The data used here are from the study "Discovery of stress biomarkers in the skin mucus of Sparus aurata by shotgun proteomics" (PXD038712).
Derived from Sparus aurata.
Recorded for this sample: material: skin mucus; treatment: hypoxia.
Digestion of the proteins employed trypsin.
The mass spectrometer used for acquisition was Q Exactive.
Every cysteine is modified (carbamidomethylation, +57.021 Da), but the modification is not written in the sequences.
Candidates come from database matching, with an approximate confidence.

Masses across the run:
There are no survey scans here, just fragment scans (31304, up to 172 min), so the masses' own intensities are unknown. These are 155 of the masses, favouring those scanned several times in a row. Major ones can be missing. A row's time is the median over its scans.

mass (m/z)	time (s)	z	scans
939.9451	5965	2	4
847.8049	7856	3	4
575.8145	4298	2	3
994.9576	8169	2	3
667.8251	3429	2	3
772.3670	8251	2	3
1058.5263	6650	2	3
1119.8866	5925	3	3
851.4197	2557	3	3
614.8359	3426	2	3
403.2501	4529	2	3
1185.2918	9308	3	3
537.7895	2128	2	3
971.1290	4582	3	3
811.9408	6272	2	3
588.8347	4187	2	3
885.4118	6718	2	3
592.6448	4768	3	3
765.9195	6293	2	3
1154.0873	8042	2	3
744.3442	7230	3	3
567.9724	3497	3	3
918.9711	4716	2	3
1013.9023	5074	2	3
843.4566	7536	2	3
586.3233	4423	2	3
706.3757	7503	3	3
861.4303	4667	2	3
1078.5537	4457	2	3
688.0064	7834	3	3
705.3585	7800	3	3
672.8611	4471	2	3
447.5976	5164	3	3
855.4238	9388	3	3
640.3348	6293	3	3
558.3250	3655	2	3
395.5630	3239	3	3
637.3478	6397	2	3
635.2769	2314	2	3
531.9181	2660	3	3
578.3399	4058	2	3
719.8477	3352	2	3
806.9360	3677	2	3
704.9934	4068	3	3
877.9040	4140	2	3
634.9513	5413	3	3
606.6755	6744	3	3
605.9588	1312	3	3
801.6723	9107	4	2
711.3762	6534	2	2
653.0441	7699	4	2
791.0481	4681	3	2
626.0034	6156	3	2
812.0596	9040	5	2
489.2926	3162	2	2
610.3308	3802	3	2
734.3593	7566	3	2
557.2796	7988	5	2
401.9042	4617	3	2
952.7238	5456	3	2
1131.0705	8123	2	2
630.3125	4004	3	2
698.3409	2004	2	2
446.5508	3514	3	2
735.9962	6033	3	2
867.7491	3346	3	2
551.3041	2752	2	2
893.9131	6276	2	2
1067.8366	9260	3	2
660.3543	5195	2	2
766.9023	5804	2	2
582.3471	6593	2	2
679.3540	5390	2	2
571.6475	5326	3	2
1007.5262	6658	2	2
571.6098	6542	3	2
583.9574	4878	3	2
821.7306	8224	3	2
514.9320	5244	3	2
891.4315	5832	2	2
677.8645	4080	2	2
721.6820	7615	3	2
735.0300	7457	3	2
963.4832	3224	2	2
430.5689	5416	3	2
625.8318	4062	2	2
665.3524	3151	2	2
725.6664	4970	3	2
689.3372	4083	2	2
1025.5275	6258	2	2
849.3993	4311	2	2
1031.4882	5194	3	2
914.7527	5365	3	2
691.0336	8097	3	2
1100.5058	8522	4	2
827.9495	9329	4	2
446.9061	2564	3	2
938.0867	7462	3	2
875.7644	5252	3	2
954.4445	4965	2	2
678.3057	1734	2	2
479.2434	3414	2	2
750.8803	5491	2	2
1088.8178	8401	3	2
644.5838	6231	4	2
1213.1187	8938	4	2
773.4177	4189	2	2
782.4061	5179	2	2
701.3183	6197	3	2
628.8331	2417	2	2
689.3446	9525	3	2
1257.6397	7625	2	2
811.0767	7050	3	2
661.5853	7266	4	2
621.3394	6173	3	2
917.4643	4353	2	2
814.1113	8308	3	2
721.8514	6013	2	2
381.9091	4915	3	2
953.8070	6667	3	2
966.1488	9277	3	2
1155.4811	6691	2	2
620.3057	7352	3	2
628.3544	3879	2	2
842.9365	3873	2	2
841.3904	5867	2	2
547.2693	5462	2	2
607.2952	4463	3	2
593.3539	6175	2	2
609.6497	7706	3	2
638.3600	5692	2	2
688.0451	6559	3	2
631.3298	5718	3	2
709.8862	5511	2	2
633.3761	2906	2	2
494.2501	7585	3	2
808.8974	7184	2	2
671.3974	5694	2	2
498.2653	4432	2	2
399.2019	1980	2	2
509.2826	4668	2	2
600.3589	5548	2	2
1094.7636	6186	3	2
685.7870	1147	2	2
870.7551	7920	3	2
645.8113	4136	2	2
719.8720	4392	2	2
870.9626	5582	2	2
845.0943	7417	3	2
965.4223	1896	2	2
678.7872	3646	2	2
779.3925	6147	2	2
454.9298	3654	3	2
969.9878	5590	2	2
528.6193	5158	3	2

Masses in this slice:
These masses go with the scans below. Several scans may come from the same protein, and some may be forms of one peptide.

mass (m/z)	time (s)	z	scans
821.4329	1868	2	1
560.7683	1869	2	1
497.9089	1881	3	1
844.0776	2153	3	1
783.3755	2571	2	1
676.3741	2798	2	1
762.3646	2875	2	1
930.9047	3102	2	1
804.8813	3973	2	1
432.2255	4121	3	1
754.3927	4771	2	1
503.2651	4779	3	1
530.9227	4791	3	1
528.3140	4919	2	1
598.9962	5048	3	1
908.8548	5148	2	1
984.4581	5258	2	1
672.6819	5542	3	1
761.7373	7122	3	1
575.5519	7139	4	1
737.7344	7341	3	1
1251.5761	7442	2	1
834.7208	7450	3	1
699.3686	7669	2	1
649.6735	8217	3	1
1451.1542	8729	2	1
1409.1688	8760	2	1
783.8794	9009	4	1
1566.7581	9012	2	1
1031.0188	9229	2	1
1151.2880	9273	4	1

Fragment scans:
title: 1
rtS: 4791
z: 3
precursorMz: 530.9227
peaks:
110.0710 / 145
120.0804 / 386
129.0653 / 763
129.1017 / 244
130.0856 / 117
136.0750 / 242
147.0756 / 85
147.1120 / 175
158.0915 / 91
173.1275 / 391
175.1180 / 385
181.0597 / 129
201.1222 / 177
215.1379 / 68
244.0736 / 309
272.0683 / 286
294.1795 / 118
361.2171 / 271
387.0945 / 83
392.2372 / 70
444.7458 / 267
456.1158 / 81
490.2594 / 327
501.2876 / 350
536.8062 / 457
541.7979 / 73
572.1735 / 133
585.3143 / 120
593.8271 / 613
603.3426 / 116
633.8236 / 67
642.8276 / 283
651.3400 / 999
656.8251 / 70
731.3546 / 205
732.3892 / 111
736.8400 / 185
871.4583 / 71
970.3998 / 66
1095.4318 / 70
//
Rank 1: ECDNALRELESVR, probability 99%
Source protein: Talin 1 (TLN1, A0A671YKN7)
Peaks accounted for: 651.3400 = y11^2 | 593.8271 = y10^2 | 536.8062 = y9^2 | 175.1180 = y1 | 501.2876 = y8^2 | 490.2594 = y4 | 272.0683 = b2-H2O | 642.8276 = y11-NH3^2 | 361.2171 = y3 | 444.7458 = y7^2 | 731.3546 = y12^2 | 572.1735 = b5-H2O | 585.3143 = y10-NH3^2 | 603.3426 = y5 | 732.3892 = y6 | 158.0915 = y1-NH3 | 387.0945 = b3-H2O | 871.4583 = y7-NH3 | 970.3998 = b8-H2O

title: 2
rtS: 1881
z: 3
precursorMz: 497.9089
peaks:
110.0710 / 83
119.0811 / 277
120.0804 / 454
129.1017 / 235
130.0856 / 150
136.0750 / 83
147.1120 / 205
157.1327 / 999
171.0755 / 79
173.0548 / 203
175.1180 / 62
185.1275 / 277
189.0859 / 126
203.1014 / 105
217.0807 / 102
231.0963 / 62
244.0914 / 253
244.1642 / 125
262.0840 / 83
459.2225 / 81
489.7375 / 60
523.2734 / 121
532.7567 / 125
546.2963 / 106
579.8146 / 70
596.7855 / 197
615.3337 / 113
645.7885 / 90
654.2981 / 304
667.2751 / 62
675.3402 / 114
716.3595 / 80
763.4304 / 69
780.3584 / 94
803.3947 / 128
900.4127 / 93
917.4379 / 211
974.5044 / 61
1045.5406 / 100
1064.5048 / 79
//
Rank 1: ALDGAFNQENREK, probability 99%
Source protein: Talin 1 (TLN1, A0A671YKN7)
Peaks accounted for: 157.1327 = a2 | 120.0804 = immonium F | 654.2981 = y11^2 | 185.1275 = b2 | 244.0914 = int(EN) | 129.1017 = y1-H2O | 917.4379 = y7 | 147.1120 = y1 | 173.0548 = int(DG) | 596.7855 = y10^2 | 130.0856 = y1-NH3 | 803.3947 = y6 | 532.7567 = y8^2 | 675.3402 = y5 | 546.2963 = y4 | 900.4127 = y7-NH3 | 645.7885 = y11-NH3^2 | 459.2225 = y7^2 | 1064.5048 = y8

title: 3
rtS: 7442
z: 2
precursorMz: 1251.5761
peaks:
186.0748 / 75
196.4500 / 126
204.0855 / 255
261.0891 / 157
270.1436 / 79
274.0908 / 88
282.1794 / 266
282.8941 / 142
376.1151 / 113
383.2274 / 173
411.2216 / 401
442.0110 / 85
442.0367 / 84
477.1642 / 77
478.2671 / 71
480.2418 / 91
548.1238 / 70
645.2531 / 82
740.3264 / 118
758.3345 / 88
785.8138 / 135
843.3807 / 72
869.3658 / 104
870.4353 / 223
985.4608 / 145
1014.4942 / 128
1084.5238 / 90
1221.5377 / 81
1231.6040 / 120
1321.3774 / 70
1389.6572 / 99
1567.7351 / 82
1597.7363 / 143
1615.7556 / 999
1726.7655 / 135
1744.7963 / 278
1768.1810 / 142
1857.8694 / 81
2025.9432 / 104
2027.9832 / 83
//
Rank 1: MEDTPALEPEGTFVDYQTTMVK, probability 99%
Source protein: Talin 1 (TLN1, A0A671YKN7)
Peaks accounted for: 1615.7556 = y14 | 411.2216 = int(PALE) | 1744.7963 = y15 | 282.1794 = int(PAL) | 870.4353 = y7 | 383.2274 = int(TPAL) | 261.0891 = b2 | 985.4608 = y8 | 1597.7363 = y14-H2O | 1231.6040 = y10 | 740.3264 = b7-H2O | 376.1151 = b3 | 869.3658 = b8-H2O | 1389.6572 = y12 | 1084.5238 = y9 | 758.3345 = b7 | 645.2531 = b6 | 1857.8694 = y16 | 270.1436 = int(TPA) | 477.1642 = b4 | 478.2671 = y4

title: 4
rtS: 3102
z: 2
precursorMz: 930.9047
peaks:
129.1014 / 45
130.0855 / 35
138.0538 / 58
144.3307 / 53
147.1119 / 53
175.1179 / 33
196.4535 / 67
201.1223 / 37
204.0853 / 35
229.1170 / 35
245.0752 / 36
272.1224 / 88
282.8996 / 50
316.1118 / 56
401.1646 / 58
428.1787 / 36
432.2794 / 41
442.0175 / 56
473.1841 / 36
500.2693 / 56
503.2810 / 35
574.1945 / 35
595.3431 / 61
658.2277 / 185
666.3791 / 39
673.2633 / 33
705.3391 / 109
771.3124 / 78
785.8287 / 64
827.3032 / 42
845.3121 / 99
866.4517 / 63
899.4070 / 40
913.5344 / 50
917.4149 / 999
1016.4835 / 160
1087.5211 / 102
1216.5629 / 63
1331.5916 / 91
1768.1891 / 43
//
Rank 1: no peptide assigned

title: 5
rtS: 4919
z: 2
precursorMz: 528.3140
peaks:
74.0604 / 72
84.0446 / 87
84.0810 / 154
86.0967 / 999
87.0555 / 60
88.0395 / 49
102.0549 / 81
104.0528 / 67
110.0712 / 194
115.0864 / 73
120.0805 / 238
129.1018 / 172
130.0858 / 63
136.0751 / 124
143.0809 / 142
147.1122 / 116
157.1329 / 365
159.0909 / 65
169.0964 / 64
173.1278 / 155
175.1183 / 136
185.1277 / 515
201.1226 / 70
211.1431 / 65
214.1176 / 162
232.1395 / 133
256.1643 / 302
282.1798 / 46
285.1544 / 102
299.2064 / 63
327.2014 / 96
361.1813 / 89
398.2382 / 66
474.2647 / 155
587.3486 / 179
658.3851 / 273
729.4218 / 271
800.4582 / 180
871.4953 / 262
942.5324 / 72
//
Rank 1: LAAAAALLEGR, probability 99%
Source protein: tRNA (adenine(58)-N(1))-methyltransferase non-catalytic subunit TRM6 (TRMT6, A0A671U5F9)
Peaks accounted for: 86.0967 = immonium L/I | 185.1277 = b2 | 157.1329 = a2 | 256.1643 = b3 | 658.3851 = y6 | 729.4218 = y7 | 871.4953 = y9 | 800.4582 = y8 | 587.3486 = y5 | 214.1176 = int(AAA) | 474.2647 = y4 | 143.0809 = int(AA) | 175.1183 = y1 | 232.1395 = y2 | 285.1544 = int(AAAA) | 327.2014 = b4 | 361.1813 = y3 | 84.0446 = immonium E-H2O | 102.0549 = immonium E | 115.0864 = int(AA-CO) | 942.5324 = y10 | 398.2382 = b5 | 299.2064 = a4

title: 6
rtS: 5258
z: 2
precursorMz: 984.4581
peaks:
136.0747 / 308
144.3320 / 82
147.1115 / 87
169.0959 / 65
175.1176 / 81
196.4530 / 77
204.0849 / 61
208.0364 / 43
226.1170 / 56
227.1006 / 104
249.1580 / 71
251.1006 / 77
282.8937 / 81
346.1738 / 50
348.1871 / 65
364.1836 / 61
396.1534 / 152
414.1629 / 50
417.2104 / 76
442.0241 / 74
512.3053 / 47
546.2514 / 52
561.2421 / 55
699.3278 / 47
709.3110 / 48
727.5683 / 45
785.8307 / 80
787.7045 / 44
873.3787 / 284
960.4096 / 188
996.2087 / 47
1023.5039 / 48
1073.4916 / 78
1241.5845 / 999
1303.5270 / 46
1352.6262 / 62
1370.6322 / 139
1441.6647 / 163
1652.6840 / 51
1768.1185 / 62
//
Rank 1: YSYLAEPALSPQSPCER, probability 99%
Source protein: Ankyrin 3 (ANK3, A0A671XW42)
Peaks accounted for: 1241.5845 = y11 | 136.0747 = immonium Y | 873.3787 = y7 | 960.4096 = y8 | 1441.6647 = y13 | 396.1534 = b3-H2O | 1370.6322 = y12 | 227.1006 = int(EP) | 175.1176 = y1 | 1073.4916 = y9 | 251.1006 = b2 | 348.1871 = int(YLA) | 169.0959 = int(PA) | 1352.6262 = y12-H2O | 364.1836 = int(SYL) | 226.1170 = int(PQ) | 561.2421 = y4 | 346.1738 = int(SYL-H2O) | 414.1629 = b3 | 709.3110 = b6-H2O

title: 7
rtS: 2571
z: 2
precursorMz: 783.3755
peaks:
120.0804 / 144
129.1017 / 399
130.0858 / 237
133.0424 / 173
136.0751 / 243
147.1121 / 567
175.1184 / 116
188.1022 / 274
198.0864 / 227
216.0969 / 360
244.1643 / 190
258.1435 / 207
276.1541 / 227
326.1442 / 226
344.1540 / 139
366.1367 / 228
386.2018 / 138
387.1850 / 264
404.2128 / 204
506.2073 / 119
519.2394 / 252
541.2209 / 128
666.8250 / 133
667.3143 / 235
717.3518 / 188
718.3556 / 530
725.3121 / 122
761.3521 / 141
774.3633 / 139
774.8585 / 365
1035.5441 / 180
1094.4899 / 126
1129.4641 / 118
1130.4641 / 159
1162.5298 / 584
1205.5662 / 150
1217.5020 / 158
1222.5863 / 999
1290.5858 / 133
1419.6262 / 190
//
Rank 1: NTQPTQEIIDQEK with a sodium ion in place of a proton (+21.982 Da) (unlocalised), probability 90%
Source protein: Thymosin beta (tmsb1, A0A671W855)
Peaks accounted for: 1222.5863 = y10 | 1162.5298 = b10 | 147.1121 = y1 | 129.1017 = y1-H2O | 774.8585 = prec-NH3^2 | 216.0969 = b2 | 188.1022 = a2 | 387.1850 = y3-NH3 | 519.2394 = y4 | 130.0858 = y1-NH3 | 667.3143 = y11-NH3^2 | 276.1541 = y2 | 198.0864 = b2-H2O | 326.1442 = b3-H2O | 258.1435 = y2-H2O | 404.2128 = y3 | 1419.6262 = b12 | 1205.5662 = y10-NH3 | 344.1540 = b3 | 774.3633 = prec-H2O^2 | 386.2018 = y3-H2O | 666.8250 = y11-H2O^2 | 1290.5858 = b11

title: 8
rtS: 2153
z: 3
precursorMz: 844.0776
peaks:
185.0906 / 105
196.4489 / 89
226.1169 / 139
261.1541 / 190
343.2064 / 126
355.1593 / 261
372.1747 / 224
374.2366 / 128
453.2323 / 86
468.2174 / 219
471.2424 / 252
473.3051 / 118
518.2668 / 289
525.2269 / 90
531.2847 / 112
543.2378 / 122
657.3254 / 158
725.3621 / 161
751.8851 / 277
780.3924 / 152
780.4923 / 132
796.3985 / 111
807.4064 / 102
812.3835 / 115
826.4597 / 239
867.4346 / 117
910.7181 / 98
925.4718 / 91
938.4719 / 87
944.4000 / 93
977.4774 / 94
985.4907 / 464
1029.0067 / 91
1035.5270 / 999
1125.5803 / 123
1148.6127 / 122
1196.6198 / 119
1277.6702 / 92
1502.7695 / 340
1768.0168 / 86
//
Rank 1: AAETTSPQNQPEQLPAAAGHSTPAR, probability 90%
Source protein: Erythrocyte membrane protein band 4.1 like 3 (EPB41L3, A0A671VRW7)
Peaks accounted for: 1035.5270 = y11 | 985.4907 = y19^2 | 1502.7695 = y15 | 518.2668 = y11^2 | 751.8851 = y15^2 | 355.1593 = b4-H2O | 468.2174 = int(PQNQ) | 725.3621 = y7 | 226.1169 = int(PQ) | 343.2064 = y3 | 1148.6127 = y12 | 543.2378 = b6-H2O | 867.4346 = y9 | 531.2847 = y5 | 796.3985 = y8 | 185.0906 = int(SP) | 807.4064 = y16-NH3^2 | 1029.0067 = y20^2 | 938.4719 = y10

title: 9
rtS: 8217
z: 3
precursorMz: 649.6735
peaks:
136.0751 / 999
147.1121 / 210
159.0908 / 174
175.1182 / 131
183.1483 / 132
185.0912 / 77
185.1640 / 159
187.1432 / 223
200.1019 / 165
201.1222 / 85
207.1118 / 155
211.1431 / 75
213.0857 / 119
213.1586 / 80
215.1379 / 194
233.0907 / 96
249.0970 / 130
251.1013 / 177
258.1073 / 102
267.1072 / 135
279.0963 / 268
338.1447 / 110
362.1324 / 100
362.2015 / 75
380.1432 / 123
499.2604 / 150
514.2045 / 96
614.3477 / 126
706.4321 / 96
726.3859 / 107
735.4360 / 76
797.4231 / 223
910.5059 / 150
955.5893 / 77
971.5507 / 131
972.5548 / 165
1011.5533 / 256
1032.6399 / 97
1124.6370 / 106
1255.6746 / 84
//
Rank 1: YDTLAQMLTLANIHAGSK, probability 99%
Source protein: tRNA (adenine(58)-N(1))-methyltransferase non-catalytic subunit TRM6 (TRMT6, A0A671U5F9)
Peaks accounted for: 136.0751 = immonium Y | 279.0963 = b2 | 1011.5533 = y10 | 797.4231 = y8 | 187.1432 = int(TL-CO) | 147.1121 = y1 | 215.1379 = int(TL) | 251.1013 = a2 | 200.1019 = int(AQ) | 499.2604 = y5 | 910.5059 = y9 | 380.1432 = b3 | 726.3859 = y7 | 1124.6370 = y11 | 362.1324 = b3-H2O | 1255.6746 = y12 | 362.2015 = y4

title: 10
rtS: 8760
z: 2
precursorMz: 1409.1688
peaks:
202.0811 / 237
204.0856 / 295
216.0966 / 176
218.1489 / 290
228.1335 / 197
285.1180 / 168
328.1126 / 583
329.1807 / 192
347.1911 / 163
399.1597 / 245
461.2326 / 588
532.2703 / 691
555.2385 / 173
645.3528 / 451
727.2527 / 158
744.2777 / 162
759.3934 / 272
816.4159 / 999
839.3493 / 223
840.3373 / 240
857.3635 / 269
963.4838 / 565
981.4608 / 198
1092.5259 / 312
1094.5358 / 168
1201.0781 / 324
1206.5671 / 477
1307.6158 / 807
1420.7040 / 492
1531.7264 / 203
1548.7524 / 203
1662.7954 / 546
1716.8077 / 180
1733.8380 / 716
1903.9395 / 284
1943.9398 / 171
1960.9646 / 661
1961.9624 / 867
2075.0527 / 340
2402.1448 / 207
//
Rank 1: SNTNPDDLGGLANQLTNEFGNLANEAK, probability 99%
Source protein: Talin 1 (TLN1, A0A671YKN7)
Peaks accounted for: 816.4159 = y8 | 1961.9624 = y19 isotope | 1307.6158 = y12 | 1733.8380 = y16 | 532.2703 = y5 | 1960.9646 = y19 | 461.2326 = y4 | 328.1126 = int(PDD) | 963.4838 = y9 | 1662.7954 = y15 | 1420.7040 = y13 | 1206.5671 = y11 | 645.3528 = y6 | 1201.0781 = y23^2 | 1092.5259 = y10 | 218.1489 = y2 | 1903.9395 = y18 | 759.3934 = y7 | 857.3635 = b8 | 399.1597 = b4-H2O | 840.3373 = b8-NH3 | 202.0811 = b2 | 839.3493 = b8-H2O | 1548.7524 = y14 | 1531.7264 = y14-NH3 | 228.1335 = int(NL) | 329.1807 = y3-H2O | 1716.8077 = y16-NH3 | 216.0966 = int(NT) | 555.2385 = int(PDDLGG) | 1943.9398 = y19-NH3 | 285.1180 = b3-H2O | 347.1911 = y3 | 744.2777 = b7 | 727.2527 = b7-NH3

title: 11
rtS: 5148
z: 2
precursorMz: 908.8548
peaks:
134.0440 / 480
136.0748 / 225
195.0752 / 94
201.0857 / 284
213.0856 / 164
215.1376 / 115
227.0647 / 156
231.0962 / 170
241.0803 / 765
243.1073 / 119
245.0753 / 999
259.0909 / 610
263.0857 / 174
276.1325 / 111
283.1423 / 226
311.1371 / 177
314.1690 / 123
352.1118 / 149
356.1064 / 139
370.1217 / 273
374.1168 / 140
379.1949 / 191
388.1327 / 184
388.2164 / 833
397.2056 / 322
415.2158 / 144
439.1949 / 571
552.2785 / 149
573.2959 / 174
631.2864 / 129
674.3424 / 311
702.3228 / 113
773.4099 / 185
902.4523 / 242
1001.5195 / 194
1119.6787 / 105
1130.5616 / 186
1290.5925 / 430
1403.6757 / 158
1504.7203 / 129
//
Rank 1: YFQINQDEEEEEED, probability 90%
Source protein: Large ribosomal subunit protein eL22 (RPL22, A0A671U8T2)
Peaks accounted for: 245.0753 = y2-H2O | 439.1949 = b3 | 134.0440 = y1 | 370.1217 = int(EEE-H2O) | 283.1423 = a2 | 136.0748 = immonium Y | 388.1327 = int(EEE) | 311.1371 = b2 | 263.0857 = y2 | 552.2785 = b4 | 374.1168 = y3-H2O
Probably co-isolated: EALTLCEVEVTGQPSGK [z=2] - 201.0857 = b2 | 314.1690 = b3 | 388.2164 = y4 | 415.2158 = b4 | 573.2959 = y6 | 674.3424 = y7 | 773.4099 = y8 | 902.4523 = y9 | 1001.5195 = y10 | 1130.5616 = y11 | 1290.5925 = y12 | 1403.6757 = y13 | 1504.7203 = y14

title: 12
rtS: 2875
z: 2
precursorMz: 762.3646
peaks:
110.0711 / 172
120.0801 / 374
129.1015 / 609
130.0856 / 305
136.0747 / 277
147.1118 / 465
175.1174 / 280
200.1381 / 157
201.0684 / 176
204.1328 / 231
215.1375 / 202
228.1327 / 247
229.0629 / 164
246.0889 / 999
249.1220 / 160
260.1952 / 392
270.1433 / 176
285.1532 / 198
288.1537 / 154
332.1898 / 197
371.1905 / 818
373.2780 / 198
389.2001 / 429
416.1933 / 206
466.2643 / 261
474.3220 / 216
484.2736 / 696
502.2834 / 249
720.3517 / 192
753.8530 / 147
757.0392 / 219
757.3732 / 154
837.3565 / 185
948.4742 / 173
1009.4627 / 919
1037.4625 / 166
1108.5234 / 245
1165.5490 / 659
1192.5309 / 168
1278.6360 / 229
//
Rank 1: MNLGVGAYRDDQGK, probability 99%
Source protein: Aspartate aminotransferase (GOT2, A0A671UCE4)
Peaks accounted for: 246.0889 = b2 | 1009.4627 = y9 | 1165.5490 = y11 | 129.1015 = y1-H2O | 147.1118 = y1 | 130.0856 = y1-NH3 | 136.0747 = immonium Y | 228.1327 = int(NL) | 1108.5234 = y10 | 204.1328 = y2 | 1278.6360 = y12 | 416.1933 = b4 | 285.1532 = int(NLG) | 332.1898 = y3 | 1192.5309 = b11 | 229.0629 = b2-NH3 | 200.1381 = int(NL-CO) | 753.8530 = prec-NH3^2

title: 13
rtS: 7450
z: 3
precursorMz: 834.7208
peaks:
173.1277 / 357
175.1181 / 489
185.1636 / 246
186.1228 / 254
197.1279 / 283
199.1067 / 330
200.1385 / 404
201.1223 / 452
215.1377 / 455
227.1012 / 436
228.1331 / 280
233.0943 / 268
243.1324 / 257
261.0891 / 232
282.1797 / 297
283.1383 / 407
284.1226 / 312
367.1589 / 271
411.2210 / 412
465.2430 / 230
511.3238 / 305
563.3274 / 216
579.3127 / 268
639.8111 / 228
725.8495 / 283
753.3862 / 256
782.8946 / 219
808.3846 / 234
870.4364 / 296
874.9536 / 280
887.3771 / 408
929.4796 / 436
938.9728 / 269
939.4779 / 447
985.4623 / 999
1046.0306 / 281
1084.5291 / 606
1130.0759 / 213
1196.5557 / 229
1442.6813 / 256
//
The same neutral mass as scan 3, at another charge and at about the same time. Recurring here: scan 3's b2, y7, y8 and y9.
Rank 1: MEDTPALEPEGTFVDYQTTMVK, probability 90%
Source protein: Talin 1 (TLN1, A0A671YKN7)
Peaks accounted for: 985.4623 = y8 | 1084.5291 = y9 | 411.2210 = int(PALE) | 887.3771 = b8 | 284.1226 = int(PEG) | 282.1797 = int(PAL) | 870.4364 = y7 | 233.0943 = a2 | 579.3127 = y5 | 808.3846 = y14^2 | 261.0891 = b2

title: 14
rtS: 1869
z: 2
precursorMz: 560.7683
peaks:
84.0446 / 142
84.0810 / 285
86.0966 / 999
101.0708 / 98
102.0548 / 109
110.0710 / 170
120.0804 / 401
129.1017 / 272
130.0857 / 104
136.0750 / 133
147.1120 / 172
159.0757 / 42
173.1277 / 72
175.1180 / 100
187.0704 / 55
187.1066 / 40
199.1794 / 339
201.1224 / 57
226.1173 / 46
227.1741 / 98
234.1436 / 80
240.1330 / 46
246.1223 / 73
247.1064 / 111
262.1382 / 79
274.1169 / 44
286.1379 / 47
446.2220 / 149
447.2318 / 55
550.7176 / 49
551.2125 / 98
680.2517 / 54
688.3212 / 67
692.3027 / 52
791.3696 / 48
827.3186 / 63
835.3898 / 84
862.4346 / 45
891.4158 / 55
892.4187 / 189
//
Rank 1: ADVFNQPDSK, probability 99%
Source protein: Heterogeneous nuclear ribonucleoprotein R (HNRNPR, A0A671XCU2)
Peaks accounted for: 120.0804 = immonium F | 84.0810 = immonium K-NH3 | 129.1017 = y1-H2O | 147.1120 = y1 | 446.2220 = y4 | 84.0446 = immonium Q-NH3 | 130.0857 = y1-NH3 | 101.0708 = immonium Q | 835.3898 = y7 | 234.1436 = y2 | 688.3212 = y6 | 187.0704 = b2 | 286.1379 = b3 | 159.0757 = a2

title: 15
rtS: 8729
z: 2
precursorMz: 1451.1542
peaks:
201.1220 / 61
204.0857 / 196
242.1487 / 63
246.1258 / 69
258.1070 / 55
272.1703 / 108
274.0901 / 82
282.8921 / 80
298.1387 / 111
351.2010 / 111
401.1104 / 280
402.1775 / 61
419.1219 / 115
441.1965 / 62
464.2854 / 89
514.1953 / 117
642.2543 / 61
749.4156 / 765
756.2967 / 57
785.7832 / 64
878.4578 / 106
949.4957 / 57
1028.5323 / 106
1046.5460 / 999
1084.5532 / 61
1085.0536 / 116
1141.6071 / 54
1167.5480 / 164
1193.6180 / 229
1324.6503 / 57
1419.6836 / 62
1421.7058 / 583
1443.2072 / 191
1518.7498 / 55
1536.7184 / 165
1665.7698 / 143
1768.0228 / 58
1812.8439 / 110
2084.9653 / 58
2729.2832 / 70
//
Rank 1: EECLQNDSLFEDPMFPAEPTSLGFK, probability 99%
Source protein: Calpain 1, (mu/I) large subunit b (LOC115582958, A0A671TIP9)
Peaks accounted for: 1046.5460 = y10 | 749.4156 = y7 | 1421.7058 = y13 | 401.1104 = b3-H2O | 1193.6180 = y11 | 1665.7698 = y15 | 514.1953 = b4-H2O | 419.1219 = b3 | 351.2010 = y3 | 298.1387 = int(PAE) | 1812.8439 = y16 | 1028.5323 = y10-H2O | 878.4578 = y8 | 464.2854 = y4 | 242.1487 = int(LQ) | 402.1775 = int(CLQ) | 201.1220 = int(SL) | 642.2543 = b5-H2O | 1324.6503 = y12 | 949.4957 = y9 | 756.2967 = b6-H2O

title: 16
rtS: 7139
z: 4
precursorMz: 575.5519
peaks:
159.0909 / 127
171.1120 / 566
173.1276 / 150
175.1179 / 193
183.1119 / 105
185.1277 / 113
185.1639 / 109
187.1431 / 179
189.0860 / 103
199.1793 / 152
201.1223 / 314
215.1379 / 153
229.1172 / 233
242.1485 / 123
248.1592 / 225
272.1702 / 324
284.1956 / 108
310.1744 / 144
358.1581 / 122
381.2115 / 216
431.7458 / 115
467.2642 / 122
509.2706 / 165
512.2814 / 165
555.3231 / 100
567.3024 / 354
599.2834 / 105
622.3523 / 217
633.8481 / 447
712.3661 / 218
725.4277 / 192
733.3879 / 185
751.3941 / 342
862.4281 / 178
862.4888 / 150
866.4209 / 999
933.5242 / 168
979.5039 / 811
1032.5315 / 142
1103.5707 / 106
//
Rank 1: ISM[+15.9949]AGVTSGNVGYLAHGIHAVTK, probability 90%
Source protein: Aspartate aminotransferase (GOT2, A0A671UCE4)
Peaks accounted for: 633.8481 = y12^2 | 201.1223 = b2 | 248.1592 = y2 | 725.4277 = y7 | 933.5242 = y9 | 173.1276 = a2 | 862.4888 = y8 | 467.2642 = y9^2 | 431.7458 = y8^2 | 183.1119 = b2-H2O | 555.3231 = y5

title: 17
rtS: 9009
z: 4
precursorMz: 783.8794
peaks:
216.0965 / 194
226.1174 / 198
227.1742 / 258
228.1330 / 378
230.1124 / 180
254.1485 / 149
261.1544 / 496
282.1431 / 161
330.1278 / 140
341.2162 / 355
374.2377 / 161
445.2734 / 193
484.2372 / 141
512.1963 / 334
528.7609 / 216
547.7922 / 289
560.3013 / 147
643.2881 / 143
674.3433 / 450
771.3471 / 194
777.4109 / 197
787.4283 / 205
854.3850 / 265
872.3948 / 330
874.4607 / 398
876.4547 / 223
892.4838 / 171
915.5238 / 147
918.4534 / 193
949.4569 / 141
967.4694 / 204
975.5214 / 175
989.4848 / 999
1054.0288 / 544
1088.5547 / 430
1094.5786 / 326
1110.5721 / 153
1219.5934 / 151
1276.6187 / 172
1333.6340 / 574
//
Rank 1: EAVDDLGATLAEAASASGAVGGMVDSINDAINK, probability 90%
Source protein: Talin 1 (TLN1, A0A671YKN7)
Peaks accounted for: 989.4848 = y9 | 1333.6340 = y13 | 261.1544 = y2 | 674.3433 = y6 | 1088.5547 = y10 | 874.4607 = y8 | 228.1330 = int(IN) | 512.1963 = b5-H2O | 872.3948 = b9 | 854.3850 = b9-H2O | 787.4283 = y7 | 967.4694 = b10-H2O | 216.0965 = int(ASG) | 771.3471 = b8 | 445.2734 = y4 | 230.1124 = int(GAT) | 1276.6187 = y12 | 282.1431 = b3-H2O | 374.2377 = y3 | 1219.5934 = y11 | 560.3013 = y5 | 643.2881 = b6 | 330.1278 = int(VDD)

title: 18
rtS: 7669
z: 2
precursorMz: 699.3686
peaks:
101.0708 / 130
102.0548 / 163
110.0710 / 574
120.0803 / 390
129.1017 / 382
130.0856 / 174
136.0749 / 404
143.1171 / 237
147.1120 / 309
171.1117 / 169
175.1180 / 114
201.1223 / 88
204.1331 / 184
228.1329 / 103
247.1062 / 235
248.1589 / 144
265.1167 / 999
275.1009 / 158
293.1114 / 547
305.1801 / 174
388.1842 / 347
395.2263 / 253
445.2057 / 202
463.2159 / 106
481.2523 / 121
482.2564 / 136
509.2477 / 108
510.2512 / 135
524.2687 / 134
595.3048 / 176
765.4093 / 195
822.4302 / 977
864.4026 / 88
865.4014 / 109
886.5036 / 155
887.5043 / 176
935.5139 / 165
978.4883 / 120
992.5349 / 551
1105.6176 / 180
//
Rank 1: EYLGIGGLAEFTK, probability 99%
Source protein: Aspartate aminotransferase (GOT2, A0A671UCE4)
Peaks accounted for: 265.1167 = a2 | 822.4302 = y8 | 992.5349 = y10 | 293.1114 = b2 | 136.0749 = immonium Y | 120.0803 = immonium F | 129.1017 = y1-H2O | 388.1842 = b3-H2O | 147.1120 = y1 | 395.2263 = y3 | 143.1171 = int(LG-CO) | 445.2057 = b4-H2O | 765.4093 = y7 | 1105.6176 = y11 | 595.3048 = y5 | 130.0856 = y1-NH3 | 171.1117 = int(LG) | 935.5139 = y9 | 102.0548 = a1 | 275.1009 = b2-H2O | 248.1589 = y2 | 524.2687 = y4 | 463.2159 = b4 | 228.1329 = int(GIG)

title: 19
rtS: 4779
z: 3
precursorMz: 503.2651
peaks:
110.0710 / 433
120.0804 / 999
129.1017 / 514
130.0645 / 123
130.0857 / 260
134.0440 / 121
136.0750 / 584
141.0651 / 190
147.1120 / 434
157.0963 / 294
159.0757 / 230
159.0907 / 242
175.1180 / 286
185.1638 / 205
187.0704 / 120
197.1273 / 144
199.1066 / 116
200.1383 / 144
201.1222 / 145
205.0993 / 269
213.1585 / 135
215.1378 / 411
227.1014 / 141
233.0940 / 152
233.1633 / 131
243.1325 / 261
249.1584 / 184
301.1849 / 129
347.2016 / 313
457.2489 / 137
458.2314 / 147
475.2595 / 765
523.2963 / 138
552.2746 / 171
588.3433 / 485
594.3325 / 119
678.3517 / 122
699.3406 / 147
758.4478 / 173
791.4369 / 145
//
Rank 1: TMLESSTGLIQTAR, probability 90%
Source protein: Talin 1 (TLN1, A0A671YKN7)
Peaks accounted for: 475.2595 = y4 | 588.3433 = y5 | 347.2016 = y3 | 175.1180 = y1 | 205.0993 = a2 | 758.4478 = y7 | 233.0940 = b2 | 458.2314 = y4-NH3 | 457.2489 = y4-H2O

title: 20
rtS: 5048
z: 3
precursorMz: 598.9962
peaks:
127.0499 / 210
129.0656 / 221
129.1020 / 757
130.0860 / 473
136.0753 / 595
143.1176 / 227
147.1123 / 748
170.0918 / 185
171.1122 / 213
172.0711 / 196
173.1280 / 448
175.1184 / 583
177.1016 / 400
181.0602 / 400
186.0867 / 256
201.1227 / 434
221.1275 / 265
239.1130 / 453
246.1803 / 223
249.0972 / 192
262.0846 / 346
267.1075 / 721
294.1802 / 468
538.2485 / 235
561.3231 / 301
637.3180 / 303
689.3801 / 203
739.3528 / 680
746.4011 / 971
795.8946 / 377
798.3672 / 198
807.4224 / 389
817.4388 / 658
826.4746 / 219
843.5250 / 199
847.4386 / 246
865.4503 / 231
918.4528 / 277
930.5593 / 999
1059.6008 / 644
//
Rank 1: GNTALHIASLAGQTDVVK, probability 99%
Source protein: Ankyrin 3 (ANK3, A0A671XW42)
Peaks accounted for: 746.4011 = y7 | 129.1020 = y1-H2O | 147.1123 = y1 | 817.4388 = y8 | 130.0860 = y1-NH3 | 173.1280 = y3^2 | 561.3231 = y5 | 847.4386 = b9-H2O | 865.4503 = b9 | 246.1803 = y2 | 689.3801 = y6 | 172.0711 = b2

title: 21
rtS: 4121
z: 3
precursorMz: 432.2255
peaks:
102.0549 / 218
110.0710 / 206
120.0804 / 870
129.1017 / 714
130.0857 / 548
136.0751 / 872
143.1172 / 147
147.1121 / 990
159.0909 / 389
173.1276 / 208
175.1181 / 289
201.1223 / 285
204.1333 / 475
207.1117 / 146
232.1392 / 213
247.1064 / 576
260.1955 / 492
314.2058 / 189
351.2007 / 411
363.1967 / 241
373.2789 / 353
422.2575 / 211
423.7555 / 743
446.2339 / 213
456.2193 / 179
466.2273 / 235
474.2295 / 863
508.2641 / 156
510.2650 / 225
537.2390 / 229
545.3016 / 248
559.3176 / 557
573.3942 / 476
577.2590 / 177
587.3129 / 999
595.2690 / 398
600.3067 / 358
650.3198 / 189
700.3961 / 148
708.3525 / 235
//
Rank 1: TRESILEDFGK, probability 99%
Source protein: Heterogeneous nuclear ribonucleoprotein R (HNRNPR, A0A671XCU2)
Peaks accounted for: 587.3129 = b5 | 147.1121 = y1 | 120.0804 = immonium F | 474.2295 = b4 | 129.1017 = y1-H2O | 559.3176 = a5 | 130.0857 = y1-NH3 | 204.1333 = y2 | 351.2007 = y3 | 595.2690 = y5 | 201.1223 = int(SI) | 708.3525 = y6 | 466.2273 = y4 | 102.0549 = immonium E | 446.2339 = a4 | 173.1276 = int(SI-CO) | 314.2058 = int(SIL) | 456.2193 = b4-H2O | 577.2590 = y5-H2O | 700.3961 = b6

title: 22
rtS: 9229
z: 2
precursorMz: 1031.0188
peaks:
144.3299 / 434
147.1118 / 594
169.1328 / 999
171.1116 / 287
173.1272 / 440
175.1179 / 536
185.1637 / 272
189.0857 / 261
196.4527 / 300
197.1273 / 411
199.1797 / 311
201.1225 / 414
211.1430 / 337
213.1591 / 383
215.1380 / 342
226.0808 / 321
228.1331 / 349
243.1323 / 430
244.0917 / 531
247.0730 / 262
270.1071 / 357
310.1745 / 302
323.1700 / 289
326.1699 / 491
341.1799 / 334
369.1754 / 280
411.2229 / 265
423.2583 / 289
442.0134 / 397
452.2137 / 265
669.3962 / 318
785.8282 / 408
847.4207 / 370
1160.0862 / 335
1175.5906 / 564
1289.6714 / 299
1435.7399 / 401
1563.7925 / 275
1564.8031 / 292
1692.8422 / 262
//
Rank 1: N[+0.9840]GPVEGAFIVYEDFVLYK, probability 90%
Source protein: Cathepsin B (CTSB, A0A671UWB0)
Peaks accounted for: 147.1118 = y1 | 1175.5906 = y9 | 326.1699 = int(PVE) | 1435.7399 = y11 | 270.1071 = b3 | 341.1799 = a4 | 669.3962 = y5 | 310.1745 = y2 | 1564.8031 = y13 isotope | 423.2583 = y3 | 369.1754 = b4 | 1563.7925 = y13 | 1692.8422 = y14

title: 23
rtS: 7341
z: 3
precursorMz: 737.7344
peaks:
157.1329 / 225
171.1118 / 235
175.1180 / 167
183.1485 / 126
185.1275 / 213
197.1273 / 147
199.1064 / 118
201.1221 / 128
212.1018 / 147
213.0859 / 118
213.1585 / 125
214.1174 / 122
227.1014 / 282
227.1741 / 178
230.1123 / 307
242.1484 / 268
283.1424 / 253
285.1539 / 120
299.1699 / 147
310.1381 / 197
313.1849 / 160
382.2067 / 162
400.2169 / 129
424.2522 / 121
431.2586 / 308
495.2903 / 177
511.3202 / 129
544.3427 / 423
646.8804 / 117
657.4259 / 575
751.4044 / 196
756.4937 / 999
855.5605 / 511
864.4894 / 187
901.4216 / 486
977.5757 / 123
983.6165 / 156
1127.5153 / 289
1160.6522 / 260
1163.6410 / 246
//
Rank 1: LGAASLGSEDPETQVVLINAVK, probability 99%
Source protein: Talin 1 (TLN1, A0A671YKN7)
Peaks accounted for: 756.4937 = y7 | 657.4259 = y6 | 855.5605 = y8 | 901.4216 = b10 | 544.3427 = y5 | 431.2586 = y4 | 230.1123 = int(TQ) | 1127.5153 = b12 | 227.1014 = int(PE) | 242.1484 = b3 | 171.1118 = b2 | 227.1741 = int(LI) | 495.2903 = b6-H2O | 382.2067 = b5-H2O | 313.1849 = b4 | 983.6165 = y9 | 299.1699 = int(INA) | 212.1018 = int(TQ-H2O) | 400.2169 = b5 | 201.1221 = int(SL) | 213.1585 = int(VL) | 285.1539 = int(NAV) | 213.0859 = int(DP) | 199.1064 = int(PE-CO) | 646.8804 = y12-H2O^2

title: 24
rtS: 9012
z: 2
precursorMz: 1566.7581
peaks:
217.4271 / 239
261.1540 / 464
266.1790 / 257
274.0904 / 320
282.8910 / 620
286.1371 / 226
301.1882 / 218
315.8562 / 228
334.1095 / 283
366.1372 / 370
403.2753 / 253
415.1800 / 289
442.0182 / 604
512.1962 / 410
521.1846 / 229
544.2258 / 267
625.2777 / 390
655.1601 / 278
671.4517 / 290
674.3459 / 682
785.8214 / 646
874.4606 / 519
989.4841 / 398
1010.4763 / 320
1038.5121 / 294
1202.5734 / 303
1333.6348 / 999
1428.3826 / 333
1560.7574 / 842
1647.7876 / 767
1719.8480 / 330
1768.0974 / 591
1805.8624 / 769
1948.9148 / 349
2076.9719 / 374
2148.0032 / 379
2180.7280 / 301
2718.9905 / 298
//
Same neutral mass as scan 17, in a different charge state and at about the same time. Recurring here: scan 17's y2, y6, y8, y9 and y13.
Rank 1: EAVDDLGATLAEAASASGAVGGMVDSINDAINK, probability 90%
Source protein: Talin 1 (TLN1, A0A671YKN7)
Peaks accounted for: 1333.6348 = y13 | 1560.7574 = y16 | 1805.8624 = y19 | 1647.7876 = y17 | 674.3459 = y6 | 874.4606 = y8 | 261.1540 = y2 | 512.1962 = b5-H2O | 989.4841 = y9 | 625.2777 = b6-H2O | 2148.0032 = y23 | 2076.9719 = y22 | 1202.5734 = y11-NH3 | 1038.5121 = b11-H2O | 415.1800 = b4 | 286.1371 = int(AVD)

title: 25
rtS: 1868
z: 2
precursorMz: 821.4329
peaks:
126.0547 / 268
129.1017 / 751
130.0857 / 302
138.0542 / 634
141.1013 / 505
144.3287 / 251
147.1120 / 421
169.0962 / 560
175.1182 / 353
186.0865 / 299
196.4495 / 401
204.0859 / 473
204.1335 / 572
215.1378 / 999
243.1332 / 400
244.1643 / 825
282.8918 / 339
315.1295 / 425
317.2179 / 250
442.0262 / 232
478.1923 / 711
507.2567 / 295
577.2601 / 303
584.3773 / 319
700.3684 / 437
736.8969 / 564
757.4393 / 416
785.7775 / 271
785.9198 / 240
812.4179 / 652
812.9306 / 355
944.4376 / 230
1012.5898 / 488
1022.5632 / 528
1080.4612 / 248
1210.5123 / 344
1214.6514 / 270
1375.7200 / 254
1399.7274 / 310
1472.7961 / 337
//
Rank 1: EIANSDGTRPVGQLGK, probability 90%
Source protein: Pre-mRNA-splicing factor RBM22 (RBM22, A0A671WLA3)
Peaks accounted for: 215.1378 = a2 | 129.1017 = y1-H2O | 812.4179 = prec-H2O^2 | 204.1335 = y2 | 1012.5898 = y10 | 700.3684 = y14^2 | 147.1120 = y1 | 243.1332 = b2 | 1399.7274 = y14 | 130.0857 = y1-NH3 | 1214.6514 = y12 | 317.2179 = y3 | 944.4376 = b9

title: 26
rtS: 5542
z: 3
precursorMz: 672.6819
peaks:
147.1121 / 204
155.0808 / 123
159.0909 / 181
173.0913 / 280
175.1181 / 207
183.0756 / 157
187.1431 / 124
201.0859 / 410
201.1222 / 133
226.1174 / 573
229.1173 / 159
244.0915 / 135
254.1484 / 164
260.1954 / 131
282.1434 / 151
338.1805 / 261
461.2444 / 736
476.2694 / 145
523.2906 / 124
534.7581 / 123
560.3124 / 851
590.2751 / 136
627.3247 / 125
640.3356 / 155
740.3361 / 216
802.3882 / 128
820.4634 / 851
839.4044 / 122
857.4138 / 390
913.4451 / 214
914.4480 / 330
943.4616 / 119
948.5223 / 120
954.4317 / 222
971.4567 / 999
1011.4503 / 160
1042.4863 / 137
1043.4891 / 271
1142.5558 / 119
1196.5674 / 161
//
Rank 1: RPMELTENPQFIVGGATR, probability 90%
Source protein: Calpain 1, (mu/I) large subunit b (LOC115582958, A0A671TIP9)
Peaks accounted for: 971.4567 = b8 | 560.3124 = y6 | 820.4634 = y8 | 461.2444 = y5 | 226.1174 = int(PQ) | 857.4138 = b7 | 173.0913 = int(AT) | 954.4317 = b8-NH3 | 175.1181 = y1 | 1196.5674 = b10 | 590.2751 = b10-NH3^2 | 244.0915 = int(EN) | 627.3247 = b5 | 523.2906 = y10^2 | 534.7581 = b9^2 | 155.0808 = int(AT-H2O) | 839.4044 = b7-H2O | 948.5223 = y9 | 943.4616 = a8

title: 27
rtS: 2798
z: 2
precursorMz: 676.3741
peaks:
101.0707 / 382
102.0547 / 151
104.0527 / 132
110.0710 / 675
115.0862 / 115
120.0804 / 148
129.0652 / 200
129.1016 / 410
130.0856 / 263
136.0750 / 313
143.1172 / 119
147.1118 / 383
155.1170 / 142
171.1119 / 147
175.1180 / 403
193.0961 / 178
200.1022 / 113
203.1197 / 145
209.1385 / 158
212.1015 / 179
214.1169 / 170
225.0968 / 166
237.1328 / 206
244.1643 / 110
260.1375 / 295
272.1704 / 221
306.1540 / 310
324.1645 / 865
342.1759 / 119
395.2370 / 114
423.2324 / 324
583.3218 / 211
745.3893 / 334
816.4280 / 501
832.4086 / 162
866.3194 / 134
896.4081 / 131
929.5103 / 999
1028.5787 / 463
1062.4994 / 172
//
Rank 1: VSHVLASLQAGNR, probability 99%
Source protein: Talin 1 (TLN1, A0A671YKN7)
Peaks accounted for: 929.5103 = y9 | 324.1645 = b3 | 110.0710 = immonium H | 816.4280 = y8 | 1028.5787 = y10 | 175.1180 = y1 | 101.0707 = immonium Q | 745.3893 = y7 | 423.2324 = b4 | 306.1540 = b3-H2O | 583.3218 = y11^2 | 237.1328 = int(HV) | 129.0652 = int(AG) | 225.0968 = int(SH) | 209.1385 = int(HV-CO) | 395.2370 = a4 | 200.1022 = int(QA)

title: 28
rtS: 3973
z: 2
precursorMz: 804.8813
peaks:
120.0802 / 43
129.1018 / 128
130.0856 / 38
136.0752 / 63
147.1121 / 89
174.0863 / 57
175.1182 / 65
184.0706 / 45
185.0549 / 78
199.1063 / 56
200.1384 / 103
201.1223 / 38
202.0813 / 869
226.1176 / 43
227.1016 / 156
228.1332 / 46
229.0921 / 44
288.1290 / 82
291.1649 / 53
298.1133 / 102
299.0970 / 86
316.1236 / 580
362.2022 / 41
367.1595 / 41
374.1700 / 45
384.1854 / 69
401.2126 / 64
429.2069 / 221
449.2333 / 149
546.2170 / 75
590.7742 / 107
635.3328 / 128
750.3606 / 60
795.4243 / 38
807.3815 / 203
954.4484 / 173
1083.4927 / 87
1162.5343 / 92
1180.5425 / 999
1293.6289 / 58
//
Rank 1: NSNLPEFGDSVSAGSK, probability 99%
Source protein: Talin 1 (TLN1, A0A671YKN7)
Peaks accounted for: 1180.5425 = y12 | 202.0813 = b2 | 316.1236 = b3 | 429.2069 = b4 | 807.3815 = y9 | 954.4484 = y10 | 227.1016 = int(PE) | 449.2333 = y5 | 129.1018 = y1-H2O | 635.3328 = y7 | 590.7742 = y12^2 | 200.1384 = int(NL-CO) | 298.1133 = b3-H2O | 1162.5343 = y12-H2O | 147.1121 = y1 | 1083.4927 = y11 | 299.0970 = b3-NH3 | 288.1290 = a3 | 185.0549 = b2-NH3 | 546.2170 = int(PEFGD) | 401.2126 = a4 | 750.3606 = y8 | 1293.6289 = y13 | 174.0863 = a2 | 199.1063 = int(PE-CO) | 291.1649 = y3 | 228.1332 = int(NL) | 374.1700 = int(PEF) | 184.0706 = b2-H2O | 120.0802 = immonium F | 362.2022 = y4 | 130.0856 = y1-NH3

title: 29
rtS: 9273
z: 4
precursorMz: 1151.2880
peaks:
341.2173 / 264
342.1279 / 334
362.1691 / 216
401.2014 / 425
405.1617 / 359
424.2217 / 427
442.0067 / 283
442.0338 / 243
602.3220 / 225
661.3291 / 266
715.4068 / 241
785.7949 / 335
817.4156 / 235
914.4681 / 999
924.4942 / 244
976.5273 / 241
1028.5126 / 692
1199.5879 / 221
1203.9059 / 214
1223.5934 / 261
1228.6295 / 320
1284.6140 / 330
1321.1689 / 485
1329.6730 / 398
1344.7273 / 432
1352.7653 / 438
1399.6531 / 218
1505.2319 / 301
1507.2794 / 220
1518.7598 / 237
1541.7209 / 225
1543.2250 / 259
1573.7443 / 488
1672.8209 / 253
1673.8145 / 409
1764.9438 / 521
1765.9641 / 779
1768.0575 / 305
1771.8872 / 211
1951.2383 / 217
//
Rank 1: no reliable match

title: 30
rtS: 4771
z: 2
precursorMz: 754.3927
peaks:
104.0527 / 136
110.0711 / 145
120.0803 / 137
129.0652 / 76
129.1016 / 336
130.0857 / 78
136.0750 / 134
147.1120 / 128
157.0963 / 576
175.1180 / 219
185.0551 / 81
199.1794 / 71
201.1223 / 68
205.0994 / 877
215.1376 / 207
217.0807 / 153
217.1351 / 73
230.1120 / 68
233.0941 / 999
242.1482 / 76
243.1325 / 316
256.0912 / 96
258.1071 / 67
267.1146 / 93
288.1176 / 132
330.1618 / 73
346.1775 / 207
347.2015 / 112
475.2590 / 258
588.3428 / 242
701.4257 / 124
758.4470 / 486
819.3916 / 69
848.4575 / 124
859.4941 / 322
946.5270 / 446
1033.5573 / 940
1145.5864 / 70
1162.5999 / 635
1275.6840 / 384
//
Same neutral mass as scan 19, at another charge and at about the same time. Recurring here: that scan's b2, y1, y3, y4, y5 and y7.
Rank 1: TMLESSTGLIQTAR, probability 99%
Source protein: Talin 1 (TLN1, A0A671YKN7)
Peaks accounted for: 233.0941 = b2 | 1033.5573 = y10 | 205.0994 = a2 | 1162.5999 = y11 | 758.4470 = y7 | 946.5270 = y9 | 1275.6840 = y12 | 859.4941 = y8 | 243.1325 = int(LE) | 475.2590 = y4 | 588.3428 = y5 | 175.1180 = y1 | 346.1775 = b3 | 215.1376 = int(LE-CO) | 217.0807 = int(ES) | 104.0527 = immonium M | 701.4257 = y6 | 347.2015 = y3 | 242.1482 = int(IQ) | 330.1618 = int(LES) | 230.1120 = int(QT)

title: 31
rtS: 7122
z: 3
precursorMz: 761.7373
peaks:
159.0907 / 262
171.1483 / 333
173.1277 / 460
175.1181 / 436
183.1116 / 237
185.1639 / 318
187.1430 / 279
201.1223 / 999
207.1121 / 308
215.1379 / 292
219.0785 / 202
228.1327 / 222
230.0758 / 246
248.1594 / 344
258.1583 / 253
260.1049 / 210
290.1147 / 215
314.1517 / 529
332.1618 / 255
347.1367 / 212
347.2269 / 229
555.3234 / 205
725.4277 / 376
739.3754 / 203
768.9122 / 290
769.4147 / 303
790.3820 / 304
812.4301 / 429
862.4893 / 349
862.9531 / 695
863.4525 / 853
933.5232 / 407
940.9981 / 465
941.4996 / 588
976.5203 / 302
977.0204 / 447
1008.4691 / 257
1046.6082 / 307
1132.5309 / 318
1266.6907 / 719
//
Compared with scan 16, this peptide measures about 15.99 Da lighter. Shared peaks include that scan's b2, y2, y5, y7, y8 and y9.
Rank 1: ISMAGVTSGNVGYLAHGIHAVTK, probability 99%
Source protein: Aspartate aminotransferase (GOT2, A0A671UCE4)
Peaks accounted for: 201.1223 = b2 | 863.4525 = y17^2 isotope | 1266.6907 = y12 | 862.9531 = y17^2 | 941.4996 = y19^2 isotope | 314.1517 = b3-H2O | 940.9981 = y19^2 | 173.1277 = a2 | 977.0204 = y20^2 isotope | 812.4301 = y16^2 | 933.5232 = y9 | 725.4277 = y7 | 862.4893 = y8 | 248.1594 = y2 | 1046.6082 = y10 | 769.4147 = y15^2 isotope | 976.5203 = y20^2 | 768.9122 = y15^2 | 332.1618 = b3 | 183.1116 = b2-H2O | 347.2269 = y3 | 228.1327 = int(AGV) | 290.1147 = int(SMA) | 347.1367 = int(SMAG) | 260.1049 = int(MAG) | 555.3234 = y5 | 219.0785 = int(SM)

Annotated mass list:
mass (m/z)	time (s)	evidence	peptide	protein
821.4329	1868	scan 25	EIANSDGTRPVGQLGK	RBM22
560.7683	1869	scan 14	ADVFNQPDSK	HNRNPR
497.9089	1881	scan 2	ALDGAFNQENREK	TLN1
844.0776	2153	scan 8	AAETTSPQNQPEQLPAAAGHSTPAR	EPB41L3
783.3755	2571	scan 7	NTQPTQEIIDQEK with a sodium ion in place of a proton (+21.982 Da) (unlocalised)	tmsb1
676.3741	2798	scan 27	VSHVLASLQAGNR	TLN1
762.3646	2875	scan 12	MNLGVGAYRDDQGK	GOT2
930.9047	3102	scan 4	unknown	-
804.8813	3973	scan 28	NSNLPEFGDSVSAGSK	TLN1
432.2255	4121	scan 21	TRESILEDFGK	HNRNPR
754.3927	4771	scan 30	TMLESSTGLIQTAR	TLN1
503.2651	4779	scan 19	TMLESSTGLIQTAR	TLN1
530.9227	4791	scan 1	ECDNALRELESVR	TLN1
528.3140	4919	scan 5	LAAAAALLEGR	TRMT6
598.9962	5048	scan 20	GNTALHIASLAGQTDVVK	ANK3
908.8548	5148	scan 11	YFQINQDEEEEEED	RPL22
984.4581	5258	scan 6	YSYLAEPALSPQSPCER	ANK3
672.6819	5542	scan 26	RPMELTENPQFIVGGATR	Calpain 1, (mu/I) large subunit b (A0A671TIP9)
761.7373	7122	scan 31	ISMAGVTSGNVGYLAHGIHAVTK	GOT2
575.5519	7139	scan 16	ISM[+15.9949]AGVTSGNVGYLAHGIHAVTK	GOT2
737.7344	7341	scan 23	LGAASLGSEDPETQVVLINAVK	TLN1
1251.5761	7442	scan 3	MEDTPALEPEGTFVDYQTTMVK	TLN1
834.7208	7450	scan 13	MEDTPALEPEGTFVDYQTTMVK	TLN1
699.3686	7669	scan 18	EYLGIGGLAEFTK	GOT2
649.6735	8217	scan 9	YDTLAQMLTLANIHAGSK	TRMT6
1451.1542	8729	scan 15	EECLQNDSLFEDPMFPAEPTSLGFK	Calpain 1, (mu/I) large subunit b (A0A671TIP9)
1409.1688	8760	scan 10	SNTNPDDLGGLANQLTNEFGNLANEAK	TLN1
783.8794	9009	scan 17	EAVDDLGATLAEAASASGAVGGMVDSINDAINK	TLN1
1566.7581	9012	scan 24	EAVDDLGATLAEAASASGAVGGMVDSINDAINK	TLN1
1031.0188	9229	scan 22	N[+0.9840]GPVEGAFIVYEDFVLYK	CTSB
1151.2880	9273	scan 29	unknown	-

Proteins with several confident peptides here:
- Scans 1, 2, 3, 10, 13, 17, 19, 23, 24, 27, 28 and 30: 9 peptides of Talin 1 (TLN1, A0A671YKN7). These scans cover residues 1361-1373, 1415-1430, 1544-1556, 1604-1617, 1776-1830, 1846-1872, 1932-1944 and 2035-2056 of its 2514 residues.
- Scans 5 and 9: 2 peptides of tRNA (adenine(58)-N(1))-methyltransferase non-catalytic subunit TRM6 (TRMT6, A0A671U5F9). These scans cover residues 178-195 and 340-350 of its 470 residues.
- Scans 6 and 20: 2 peptides of Ankyrin 3 (ANK3, A0A671XW42). These scans cover residues 66-83 and 1335-1351 of its 1521 residues.
- Scans 12, 16, 18 and 31: 3 peptides of Aspartate aminotransferase (GOT2, A0A671UCE4). These scans cover residues 58-71, 93-105 and 406-428 of its 428 residues.
- Scans 14 and 21: 2 peptides of Heterogeneous nuclear ribonucleoprotein R (HNRNPR, A0A671XCU2). These scans cover residues 266-276 and 562-571 of its 620 residues.
- Scans 15 and 26: 2 peptides of Calpain 1, (mu/I) large subunit b (LOC115582958, A0A671TIP9). These scans cover residues 38-62 and 78-95 of its 634 residues.